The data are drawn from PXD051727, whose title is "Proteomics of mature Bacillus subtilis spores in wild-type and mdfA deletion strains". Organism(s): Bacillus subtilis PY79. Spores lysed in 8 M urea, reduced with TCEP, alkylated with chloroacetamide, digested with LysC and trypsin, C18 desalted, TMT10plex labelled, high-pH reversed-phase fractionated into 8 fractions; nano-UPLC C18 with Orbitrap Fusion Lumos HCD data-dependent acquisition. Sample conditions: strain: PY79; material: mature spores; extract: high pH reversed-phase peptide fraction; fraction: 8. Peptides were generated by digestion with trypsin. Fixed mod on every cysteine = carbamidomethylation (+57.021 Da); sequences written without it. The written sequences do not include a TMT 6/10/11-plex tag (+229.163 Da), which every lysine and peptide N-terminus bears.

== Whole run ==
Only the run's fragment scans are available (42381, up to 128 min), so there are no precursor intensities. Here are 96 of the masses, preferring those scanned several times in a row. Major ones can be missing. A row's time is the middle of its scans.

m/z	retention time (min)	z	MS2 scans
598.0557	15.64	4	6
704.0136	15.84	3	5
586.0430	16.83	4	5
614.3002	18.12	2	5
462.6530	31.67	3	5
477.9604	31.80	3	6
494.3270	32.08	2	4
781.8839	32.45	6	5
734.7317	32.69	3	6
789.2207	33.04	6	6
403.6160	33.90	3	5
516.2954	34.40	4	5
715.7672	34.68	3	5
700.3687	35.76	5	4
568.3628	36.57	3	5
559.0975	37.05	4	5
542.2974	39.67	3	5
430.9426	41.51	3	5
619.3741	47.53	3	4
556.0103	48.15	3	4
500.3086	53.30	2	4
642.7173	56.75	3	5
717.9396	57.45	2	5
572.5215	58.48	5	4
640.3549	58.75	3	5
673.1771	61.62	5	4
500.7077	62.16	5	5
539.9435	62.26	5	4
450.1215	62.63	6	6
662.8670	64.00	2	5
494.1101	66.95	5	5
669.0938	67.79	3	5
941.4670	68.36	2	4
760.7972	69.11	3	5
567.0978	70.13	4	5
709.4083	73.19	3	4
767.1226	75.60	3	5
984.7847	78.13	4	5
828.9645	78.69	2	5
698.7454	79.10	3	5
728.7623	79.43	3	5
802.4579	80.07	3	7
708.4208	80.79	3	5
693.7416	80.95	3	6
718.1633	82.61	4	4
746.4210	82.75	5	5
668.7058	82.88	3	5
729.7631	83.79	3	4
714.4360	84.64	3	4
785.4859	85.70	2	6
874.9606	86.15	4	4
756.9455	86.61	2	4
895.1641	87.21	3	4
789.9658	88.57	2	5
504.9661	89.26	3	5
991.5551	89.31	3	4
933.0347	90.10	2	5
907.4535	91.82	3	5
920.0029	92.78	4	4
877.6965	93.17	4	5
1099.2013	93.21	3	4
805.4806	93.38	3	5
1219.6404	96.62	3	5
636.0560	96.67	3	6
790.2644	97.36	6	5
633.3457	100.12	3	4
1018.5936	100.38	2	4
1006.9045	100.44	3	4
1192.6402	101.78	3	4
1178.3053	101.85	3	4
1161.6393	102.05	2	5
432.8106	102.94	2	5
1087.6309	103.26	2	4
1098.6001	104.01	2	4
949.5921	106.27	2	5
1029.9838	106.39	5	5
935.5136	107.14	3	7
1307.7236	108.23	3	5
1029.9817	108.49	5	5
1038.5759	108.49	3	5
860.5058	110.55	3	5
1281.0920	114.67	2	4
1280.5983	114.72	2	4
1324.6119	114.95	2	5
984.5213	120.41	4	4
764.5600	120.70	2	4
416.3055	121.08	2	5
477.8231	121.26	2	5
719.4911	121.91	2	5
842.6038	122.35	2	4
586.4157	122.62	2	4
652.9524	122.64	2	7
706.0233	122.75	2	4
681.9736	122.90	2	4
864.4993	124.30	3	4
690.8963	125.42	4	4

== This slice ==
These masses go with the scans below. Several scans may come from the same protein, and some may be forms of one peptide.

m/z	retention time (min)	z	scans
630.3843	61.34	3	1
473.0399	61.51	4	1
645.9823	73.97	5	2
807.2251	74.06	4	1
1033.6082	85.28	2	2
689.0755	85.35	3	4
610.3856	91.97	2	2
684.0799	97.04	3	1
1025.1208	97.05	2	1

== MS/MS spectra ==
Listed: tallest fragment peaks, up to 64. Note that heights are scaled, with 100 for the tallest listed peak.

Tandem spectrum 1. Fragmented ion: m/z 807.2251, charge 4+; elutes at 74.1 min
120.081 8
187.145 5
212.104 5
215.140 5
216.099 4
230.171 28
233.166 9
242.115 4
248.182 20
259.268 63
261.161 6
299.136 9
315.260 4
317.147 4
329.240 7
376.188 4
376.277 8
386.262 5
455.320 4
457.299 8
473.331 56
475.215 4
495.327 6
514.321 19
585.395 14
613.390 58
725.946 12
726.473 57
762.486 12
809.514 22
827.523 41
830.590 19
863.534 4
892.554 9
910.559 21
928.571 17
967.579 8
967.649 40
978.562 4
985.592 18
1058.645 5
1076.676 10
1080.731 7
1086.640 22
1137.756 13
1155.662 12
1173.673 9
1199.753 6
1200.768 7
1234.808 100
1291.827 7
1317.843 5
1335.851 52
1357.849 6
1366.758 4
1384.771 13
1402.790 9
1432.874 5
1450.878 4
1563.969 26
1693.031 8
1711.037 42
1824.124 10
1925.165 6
Fragment matches:
376.277: y1 +K
473.331: y2 +P
830.590: y3 +K
967.649: y4 +H
1080.731: y5 +I
1137.756: y6 +G
1234.808: y7 +P
1335.851: y8 +T
1450.878: y9 +D
725.946: y9++
1563.969: y10 +I
1711.037: y11 +F
1824.124: y12 +I
1925.165: y13 +T
329.240: b1 +V
457.299: b2 +Q
514.321: b3 +G
613.390: b4 +V
726.473: b5 +L
827.523: b6 +T
928.571: b7 +T
985.592: b8 +G
1086.640: b9 +T
1173.673: b10 +S
1402.790: b12 +QT
455.320: y2-H2O
1317.843: y8-H2O
1432.874: y9-H2O
1693.031: y11-H2O
809.514: b6-H2O
910.559: b7-H2O
967.579: b8-H2O
1155.662: b10-H2O
1384.771: b12-H2O
585.395: a4
1058.645: a9
187.145: internal LT-CO
215.140: internal LT
216.099: internal SQ
233.166: internal IF-CO
261.161: internal IF
299.136: internal TSQ-H2O
317.147: internal TSQ
376.188: internal FID
495.327: internal HK
762.486: internal PGIHK
120.081: Imm-F
230.171: tag ion
Peptide candidates:
1) VQGVLTTGTSQTIFIDTPGIHKPK | almost certain
From: GTPase Era (era, P42182)

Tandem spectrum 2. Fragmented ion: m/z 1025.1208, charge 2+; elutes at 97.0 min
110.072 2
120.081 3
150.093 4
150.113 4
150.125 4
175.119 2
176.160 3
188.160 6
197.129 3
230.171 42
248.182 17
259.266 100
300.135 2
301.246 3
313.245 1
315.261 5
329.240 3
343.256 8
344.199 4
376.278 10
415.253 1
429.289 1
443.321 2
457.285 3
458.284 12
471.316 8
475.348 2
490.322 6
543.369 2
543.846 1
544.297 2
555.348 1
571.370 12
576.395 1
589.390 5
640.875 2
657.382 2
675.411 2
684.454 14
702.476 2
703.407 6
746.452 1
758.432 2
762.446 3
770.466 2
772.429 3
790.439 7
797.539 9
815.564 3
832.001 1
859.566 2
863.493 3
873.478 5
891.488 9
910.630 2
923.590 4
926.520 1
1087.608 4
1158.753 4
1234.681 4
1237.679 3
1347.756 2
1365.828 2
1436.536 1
Fragment matches:
376.278: y1 +K
490.322: y2 +N
589.390: y3 +V
702.476: y4 +I
815.564: y5 +L
1158.753: y8 +PVF
343.256: b1 +L
471.316: b2 +Q
703.407: b4 +TM
790.439: b5 +S
891.488: b6 +T
1087.608: b8 +PV
1234.681: b9 +F
1347.756: b10 +L
571.370: y8-NH3++
772.429: b5-H2O
873.478: b6-H2O
315.261: a1
443.321: a2
675.411: a4
762.446: a5
863.493: a6
344.199: internal PVF
457.285: internal PVFL
120.081: Imm-F
230.171: tag ion
Peptide candidates:
1) LQTMSTPVFLIVNK | highly likely
From: GTPase Era (era, P42182)

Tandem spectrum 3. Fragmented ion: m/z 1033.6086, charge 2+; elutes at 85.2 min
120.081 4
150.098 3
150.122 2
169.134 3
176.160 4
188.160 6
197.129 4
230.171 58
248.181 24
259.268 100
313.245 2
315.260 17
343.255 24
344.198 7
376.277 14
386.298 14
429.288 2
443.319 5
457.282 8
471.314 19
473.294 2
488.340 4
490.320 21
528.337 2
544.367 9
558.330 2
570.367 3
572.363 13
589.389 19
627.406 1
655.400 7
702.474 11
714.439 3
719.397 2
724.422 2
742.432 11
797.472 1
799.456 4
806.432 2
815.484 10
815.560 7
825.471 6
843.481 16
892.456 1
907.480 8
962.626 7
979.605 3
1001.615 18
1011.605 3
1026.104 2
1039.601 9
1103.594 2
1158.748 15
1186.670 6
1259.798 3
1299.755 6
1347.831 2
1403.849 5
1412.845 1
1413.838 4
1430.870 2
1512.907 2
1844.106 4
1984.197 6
Fragment matches:
376.277: y1 +K
490.320: y2 +N
589.389: y3 +V
702.474: y4 +I
815.560: y5 +L
962.626: y6 +F
1158.748: y8 +PV
1259.798: y9 +T
343.255: b1 +L
471.314: b2 +Q
572.363: b3 +T
719.397: b4 +M(ox)
806.432: b5 +S
907.480: b6 +T
1103.594: b8 +PV
473.294: y2-NH3
655.400: b4-CH4SO
742.432: b5-CH4SO
843.481: b6-CH4SO
1039.601: b8-CH4SO
1186.670: b9-CH4SO
1299.755: b10-CH4SO
1412.845: b11-CH4SO
315.260: a1
443.319: a2
544.367: a3
344.198: internal PVF
457.282: internal PVFL
570.367: internal PVFLI
120.081: Imm-F
230.171: tag ion
1413.838: b11-CH4SO 13C
Peptide candidates:
1) LQTM(ox)STPVFLIVNK with an M+1 precursor | almost certain
From: GTPase Era (era, P42182)

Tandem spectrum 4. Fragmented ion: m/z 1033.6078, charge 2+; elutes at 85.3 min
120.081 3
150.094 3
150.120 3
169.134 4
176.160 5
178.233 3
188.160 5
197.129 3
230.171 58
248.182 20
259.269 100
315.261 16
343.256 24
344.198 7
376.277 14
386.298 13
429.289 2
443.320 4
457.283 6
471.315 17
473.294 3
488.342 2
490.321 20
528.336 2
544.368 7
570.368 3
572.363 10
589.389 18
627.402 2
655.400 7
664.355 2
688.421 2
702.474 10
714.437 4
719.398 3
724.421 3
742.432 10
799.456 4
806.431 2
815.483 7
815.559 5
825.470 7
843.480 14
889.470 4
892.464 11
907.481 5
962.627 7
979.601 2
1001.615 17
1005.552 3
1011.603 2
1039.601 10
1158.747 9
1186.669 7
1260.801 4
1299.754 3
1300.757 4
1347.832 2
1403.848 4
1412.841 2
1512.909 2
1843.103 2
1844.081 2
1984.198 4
Fragment matches:
376.277: y1 +K
490.321: y2 +N
589.389: y3 +V
702.474: y4 +I
815.559: y5 +L
962.627: y6 +F
1158.747: y8 +PV
343.256: b1 +L
471.315: b2 +Q
572.363: b3 +T
719.398: b4 +M(ox)
806.431: b5 +S
907.481: b6 +T
473.294: y2-NH3
655.400: b4-CH4SO
742.432: b5-CH4SO
843.480: b6-CH4SO
889.470: b6-H2O
1039.601: b8-CH4SO
1186.669: b9-CH4SO
1299.754: b10-CH4SO
1412.841: b11-CH4SO
315.261: a1
443.320: a2
544.368: a3
344.198: internal PVF
457.283: internal PVFL
570.368: internal PVFLI
120.081: Imm-F
230.171: tag ion
1300.757: b10-CH4SO 13C
Peptide candidates:
1) LQTM(ox)STPVFLIVNK with an M+1 precursor | almost certain
From: GTPase Era (era, P42182)

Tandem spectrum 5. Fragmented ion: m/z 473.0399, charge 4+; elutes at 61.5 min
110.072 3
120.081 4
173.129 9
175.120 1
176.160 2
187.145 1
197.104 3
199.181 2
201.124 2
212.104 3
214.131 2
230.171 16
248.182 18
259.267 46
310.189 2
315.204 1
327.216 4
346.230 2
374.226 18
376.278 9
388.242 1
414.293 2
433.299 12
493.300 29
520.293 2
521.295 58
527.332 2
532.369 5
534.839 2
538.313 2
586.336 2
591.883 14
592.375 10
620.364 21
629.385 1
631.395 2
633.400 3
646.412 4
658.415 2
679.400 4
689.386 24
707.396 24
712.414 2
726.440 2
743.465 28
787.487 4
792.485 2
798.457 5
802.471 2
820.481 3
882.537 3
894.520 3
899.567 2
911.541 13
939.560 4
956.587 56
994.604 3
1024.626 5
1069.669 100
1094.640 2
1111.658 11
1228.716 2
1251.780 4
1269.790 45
Fragment matches:
376.278: y1 +K
433.299: y2 +G
532.369: y3 +V
646.412: y4 +N
743.465: y5 +P
899.567: y6 +R
956.587: y7 +G
1069.669: y8 +I
591.883: y9++ +I
1269.790: y10 +S
374.226: b2 +SG
521.295: b3 +F
620.364: b4 +V
707.396: b5 +S
820.481: b6 +I
679.400: b11++
629.385: y4-NH3
726.440: y5-NH3
882.537: y6-NH3
939.560: y7-NH3
1251.780: y10-H2O
689.386: b5-H2O
802.471: b6-H2O
346.230: a2
493.300: a3
792.485: a6
173.129: internal SI-CO
201.124: internal SI
212.104: internal PN
214.131: internal GR
327.216: internal IGR
120.081: Imm-F
230.171: tag ion
Peptide candidates:
1) SGFVSIIGRPNVGK | almost certain
From: GTPase Era (era, P42182)

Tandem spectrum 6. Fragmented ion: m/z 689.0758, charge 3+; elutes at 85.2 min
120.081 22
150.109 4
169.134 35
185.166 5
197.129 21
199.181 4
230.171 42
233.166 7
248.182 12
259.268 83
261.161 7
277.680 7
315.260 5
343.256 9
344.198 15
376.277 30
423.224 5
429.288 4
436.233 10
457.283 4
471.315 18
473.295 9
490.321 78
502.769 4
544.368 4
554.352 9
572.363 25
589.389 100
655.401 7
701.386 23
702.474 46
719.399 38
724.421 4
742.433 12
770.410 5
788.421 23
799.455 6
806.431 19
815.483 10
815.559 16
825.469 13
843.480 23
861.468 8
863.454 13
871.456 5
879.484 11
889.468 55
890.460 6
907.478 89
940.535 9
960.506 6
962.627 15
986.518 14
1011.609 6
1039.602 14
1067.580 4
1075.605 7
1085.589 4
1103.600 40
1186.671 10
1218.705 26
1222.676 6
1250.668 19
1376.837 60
Compared with scan 2, this peptide measures about 15.98 Da heavier. Shared peaks include scan 2's b1, b2, y1, y2, y3, y4 and y5. Moved by the same mass: scan 2's b4 to 719.399, b5 to 806.431, b6 to 907.478, b8 to 1103.600, b9 to 1250.668.
Fragment matches:
376.277: y1 +K
490.321: y2 +N
589.389: y3 +V
702.474: y4 +I
815.559: y5 +L
962.627: y6 +F
343.256: b1 +L
471.315: b2 +Q
572.363: b3 +T
719.399: b4 +M(ox)
806.431: b5 +S
907.478: b6 +T
1103.600: b8 +PV
1250.668: b9 +F
473.295: y2-NH3
554.352: b3-H2O
655.401: b4-CH4SO
701.386: b4-H2O
742.433: b5-CH4SO
788.421: b5-H2O
843.480: b6-CH4SO
889.468: b6-H2O
890.460: b6-NH3
940.535: b7-CH4SO
986.518: b7-H2O
1039.602: b8-CH4SO
1085.589: b8-H2O
1186.671: b9-CH4SO
315.260: a1
544.368: a3
879.484: a6
1075.605: a8
1222.676: a9
169.134: internal PV-CO
197.129: internal PV
233.166: internal FL-CO
261.161: internal FL
344.198: internal PVF
457.283: internal PVFL
120.081: Imm-F
230.171: tag ion
Peptide candidates:
1) LQTM(ox)STPVFLIVNK | almost certain
From: GTPase Era (era, P42182)

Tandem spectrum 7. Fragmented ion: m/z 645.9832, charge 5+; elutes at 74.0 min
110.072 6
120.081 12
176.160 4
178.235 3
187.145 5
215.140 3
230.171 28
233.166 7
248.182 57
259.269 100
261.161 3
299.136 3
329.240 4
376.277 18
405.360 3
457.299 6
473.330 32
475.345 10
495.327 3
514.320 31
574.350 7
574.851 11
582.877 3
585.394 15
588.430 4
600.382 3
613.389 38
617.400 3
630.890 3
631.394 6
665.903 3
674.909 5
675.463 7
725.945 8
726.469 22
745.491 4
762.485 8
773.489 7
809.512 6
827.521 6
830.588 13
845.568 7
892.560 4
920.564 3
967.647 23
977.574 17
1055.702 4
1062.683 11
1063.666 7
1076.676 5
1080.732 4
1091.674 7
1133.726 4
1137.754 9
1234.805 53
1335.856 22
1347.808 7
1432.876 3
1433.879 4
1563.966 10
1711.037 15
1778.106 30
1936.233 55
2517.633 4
The same neutral mass as scan 1, in a different charge state and at about the same time. Recurring here: scan 1's y4, y5, y6, y7, y8, y9++, y10 and y11.
Fragment matches:
376.277: y1 +K
473.330: y2 +P
830.588: y3 +K
967.647: y4 +H
1080.732: y5 +I
1137.754: y6 +G
1234.805: y7 +P
1335.856: y8 +T
725.945: y9++ +D
1563.966: y10 +I
1711.037: y11 +F
329.240: b1 +V
457.299: b2 +Q
514.320: b3 +G
613.389: b4 +V
726.469: b5 +L
827.521: b6 +T
1432.876: y9-H2O
773.489: y10-H2O++
809.512: b6-H2O
585.394: a4
187.145: internal LT-CO
215.140: internal LT
233.166: internal IF-CO
261.161: internal IF
495.327: internal HK
762.485: internal PGIHK
110.072: Imm-H
120.081: Imm-F
230.171: tag ion
1433.879: y9-H2O 13C
Peptide candidates:
1) VQGVLTTGTSQTIFIDTPGIHKPK | almost certain
From: GTPase Era (era, P42182)

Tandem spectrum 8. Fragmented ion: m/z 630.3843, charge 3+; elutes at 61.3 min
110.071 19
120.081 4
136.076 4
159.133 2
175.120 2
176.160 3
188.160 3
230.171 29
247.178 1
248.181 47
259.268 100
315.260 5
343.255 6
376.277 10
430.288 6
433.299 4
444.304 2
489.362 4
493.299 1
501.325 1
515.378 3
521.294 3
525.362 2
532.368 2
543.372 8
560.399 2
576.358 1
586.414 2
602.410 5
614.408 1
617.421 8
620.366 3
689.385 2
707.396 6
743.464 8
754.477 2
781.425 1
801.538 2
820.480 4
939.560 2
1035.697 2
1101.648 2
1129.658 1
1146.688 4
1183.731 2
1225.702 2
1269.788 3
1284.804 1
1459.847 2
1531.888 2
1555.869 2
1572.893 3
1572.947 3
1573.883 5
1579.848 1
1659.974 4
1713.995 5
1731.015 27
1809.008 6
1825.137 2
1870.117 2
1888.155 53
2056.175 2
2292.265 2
The same neutral mass as scan 5, at another charge and at about the same time. The peaks in common include that scan's b4, b5, b6, y1, y2, y3, y5 and y10.
Fragment matches:
376.277: y1 +K
433.299: y2 +G
532.368: y3 +V
743.464: y5 +PN
1269.788: y10
1572.947: y13 +GFV
521.294: b3 +SGF
620.366: b4 +V
707.396: b5 +S
820.480: b6 +I
1146.688: b9 +IGR
939.560: y7-NH3
689.385: b5-H2O
1129.658: b9-NH3
493.299: a3
120.081: Imm-F
230.171: tag ion
Peptide candidates:
1) SGFVSIIGRPNVGK | highly likely
From: GTPase Era (era, P42182)

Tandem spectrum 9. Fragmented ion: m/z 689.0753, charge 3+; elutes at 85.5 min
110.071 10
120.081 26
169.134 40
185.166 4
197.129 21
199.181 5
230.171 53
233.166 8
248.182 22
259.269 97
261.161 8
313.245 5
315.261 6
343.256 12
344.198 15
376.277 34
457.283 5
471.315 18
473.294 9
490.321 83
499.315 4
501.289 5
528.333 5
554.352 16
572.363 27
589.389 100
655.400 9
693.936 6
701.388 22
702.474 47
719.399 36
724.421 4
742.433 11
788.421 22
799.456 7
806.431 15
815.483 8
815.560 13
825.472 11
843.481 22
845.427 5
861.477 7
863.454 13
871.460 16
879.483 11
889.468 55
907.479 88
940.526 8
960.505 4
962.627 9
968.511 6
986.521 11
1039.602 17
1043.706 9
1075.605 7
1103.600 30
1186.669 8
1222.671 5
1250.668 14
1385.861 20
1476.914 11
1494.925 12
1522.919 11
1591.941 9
Same precursor as scan 6 and at about the same time. Shared peaks include scan 6's b8, b9, y1, y2, y3, y4, y5 and y6.
Fragment matches:
376.277: y1 +K
490.321: y2 +N
589.389: y3 +V
702.474: y4 +I
815.560: y5 +L
962.627: y6 +F
343.256: b1 +L
471.315: b2 +Q
572.363: b3 +T
719.399: b4 +M(ox)
806.431: b5 +S
907.479: b6 +T
1103.600: b8 +PV
1250.668: b9 +F
473.294: y2-NH3
554.352: b3-H2O
655.400: b4-CH4SO
701.388: b4-H2O
742.433: b5-CH4SO
788.421: b5-H2O
843.481: b6-CH4SO
889.468: b6-H2O
986.521: b7-H2O
1039.602: b8-CH4SO
1186.669: b9-CH4SO
315.261: a1
879.483: a6
1075.605: a8
1222.671: a9
169.134: internal PV-CO
197.129: internal PV
233.166: internal FL-CO
261.161: internal FL
344.198: internal PVF
457.283: internal PVFL
120.081: Imm-F
230.171: tag ion
Peptide candidates:
1) LQTM(ox)STPVFLIVNK | almost certain
From: GTPase Era (era, P42182)

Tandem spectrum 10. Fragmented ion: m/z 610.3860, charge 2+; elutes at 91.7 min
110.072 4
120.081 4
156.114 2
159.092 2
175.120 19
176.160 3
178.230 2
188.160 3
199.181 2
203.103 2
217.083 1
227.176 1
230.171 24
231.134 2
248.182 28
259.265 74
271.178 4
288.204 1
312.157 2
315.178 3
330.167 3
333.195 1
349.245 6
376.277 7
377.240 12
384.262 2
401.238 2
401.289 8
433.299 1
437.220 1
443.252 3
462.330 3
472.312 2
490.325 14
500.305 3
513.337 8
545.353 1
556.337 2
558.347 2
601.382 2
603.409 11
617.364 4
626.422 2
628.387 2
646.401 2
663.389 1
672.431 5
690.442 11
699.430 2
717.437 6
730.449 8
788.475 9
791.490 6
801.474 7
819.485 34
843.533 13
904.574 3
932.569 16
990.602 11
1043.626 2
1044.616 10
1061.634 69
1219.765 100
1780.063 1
Fragment matches:
175.120: y1 +R
288.204: y2 +I
401.289: y3 +L
617.364: y5 +SE
730.449: y6 +I
843.533: y7 +I
377.240: b1 +F
490.325: b2 +I
603.409: b3 +I
690.442: b4 +S
819.485: b5 +E
932.569: b6 +L
271.178: y2-NH3
384.262: y3-NH3
472.312: b2-H2O
672.431: b4-H2O
801.474: b5-H2O
349.245: a1
462.330: a2
791.490: a5
904.574: a6
601.382: precursor-H2O++
1219.765: precursor
312.157: internal ISE-H2O
330.167: internal ISE
443.252: internal IISE
120.081: Imm-F
230.171: tag ion
Peptide candidates:
1) FIISELIR | almost certain
From: GTPase Era (era, P42182)

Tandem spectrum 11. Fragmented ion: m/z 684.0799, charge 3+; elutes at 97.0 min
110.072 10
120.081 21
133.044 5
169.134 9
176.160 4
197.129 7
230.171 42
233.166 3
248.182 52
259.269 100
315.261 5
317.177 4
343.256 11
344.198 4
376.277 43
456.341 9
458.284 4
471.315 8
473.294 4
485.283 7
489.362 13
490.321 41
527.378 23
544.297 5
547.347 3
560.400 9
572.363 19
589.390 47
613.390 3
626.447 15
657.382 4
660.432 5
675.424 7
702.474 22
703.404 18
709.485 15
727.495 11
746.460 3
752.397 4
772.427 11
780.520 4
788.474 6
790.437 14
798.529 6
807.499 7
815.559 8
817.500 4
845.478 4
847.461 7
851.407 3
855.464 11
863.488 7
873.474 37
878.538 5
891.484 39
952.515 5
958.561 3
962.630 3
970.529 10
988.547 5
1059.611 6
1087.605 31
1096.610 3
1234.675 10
Fragment matches:
376.277: y1 +K
490.321: y2 +N
589.390: y3 +V
702.474: y4 +I
815.559: y5 +L
962.630: y6 +F
343.256: b1 +L
471.315: b2 +Q
572.363: b3 +T
703.404: b4 +M
790.437: b5 +S
891.484: b6 +T
988.547: b7 +P
1087.605: b8 +V
1234.675: b9 +F
473.294: y2-NH3
798.529: y5-NH3
845.478: y13-NH3++
772.427: b5-H2O
873.474: b6-H2O
970.529: b7-H2O
315.261: a1
863.488: a6
1059.611: a8
169.134: internal PV-CO
197.129: internal PV
344.198: internal PVF
120.081: Imm-F
230.171: tag ion
Peptide candidates:
1) LQTMSTPVFLIVNK with an M+1 precursor | almost certain
From: GTPase Era (era, P42182)

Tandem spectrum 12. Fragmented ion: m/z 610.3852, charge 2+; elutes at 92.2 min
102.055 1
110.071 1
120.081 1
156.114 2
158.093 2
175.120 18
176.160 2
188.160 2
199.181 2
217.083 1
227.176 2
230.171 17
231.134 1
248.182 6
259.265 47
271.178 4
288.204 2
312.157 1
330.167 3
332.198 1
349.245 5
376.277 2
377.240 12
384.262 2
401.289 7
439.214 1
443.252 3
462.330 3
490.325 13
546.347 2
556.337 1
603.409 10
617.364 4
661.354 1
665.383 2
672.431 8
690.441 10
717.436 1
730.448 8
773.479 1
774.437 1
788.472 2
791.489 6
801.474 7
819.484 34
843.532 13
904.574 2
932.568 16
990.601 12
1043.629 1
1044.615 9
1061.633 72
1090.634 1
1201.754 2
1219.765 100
Same precursor as scan 10. Shared peaks include scan 10's b5, b6, y1, y2, y3, y5, y6 and y7.
Fragment matches:
175.120: y1 +R
288.204: y2 +I
401.289: y3 +L
617.364: y5 +SE
730.448: y6 +I
843.532: y7 +I
377.240: b1 +F
490.325: b2 +I
603.409: b3 +I
690.441: b4 +S
819.484: b5 +E
932.568: b6 +L
158.093: y1-NH3
271.178: y2-NH3
384.262: y3-NH3
672.431: b4-H2O
801.474: b5-H2O
349.245: a1
462.330: a2
791.489: a5
904.574: a6
1219.765: precursor
312.157: internal ISE-H2O
330.167: internal ISE
443.252: internal IISE
102.055: Imm-E
120.081: Imm-F
230.171: tag ion
Peptide candidates:
1) FIISELIR | almost certain
From: GTPase Era (era, P42182)

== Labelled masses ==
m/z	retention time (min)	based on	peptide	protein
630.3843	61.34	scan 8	SGFVSIIGRPNVGK	era
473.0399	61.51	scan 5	SGFVSIIGRPNVGK	era
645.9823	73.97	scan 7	VQGVLTTGTSQTIFIDTPGIHKPK	era
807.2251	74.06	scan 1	VQGVLTTGTSQTIFIDTPGIHKPK	era
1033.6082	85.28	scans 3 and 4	LQTM(ox)STPVFLIVNK with an M+1 precursor	era
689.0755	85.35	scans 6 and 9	LQTM(ox)STPVFLIVNK	era
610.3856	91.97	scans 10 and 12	FIISELIR	era
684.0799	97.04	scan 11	LQTMSTPVFLIVNK with an M+1 precursor	era
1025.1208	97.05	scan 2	LQTMSTPVFLIVNK	era

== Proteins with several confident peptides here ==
- Scans 1, 2, 3, 4, 5, 6, 7, 8, 9, 10, 11 and 12: 4 peptides of GTPase Era (era, P42182). These scans cover residues 8-21, 47-70, 112-125 and 191-198 of its 301 residues.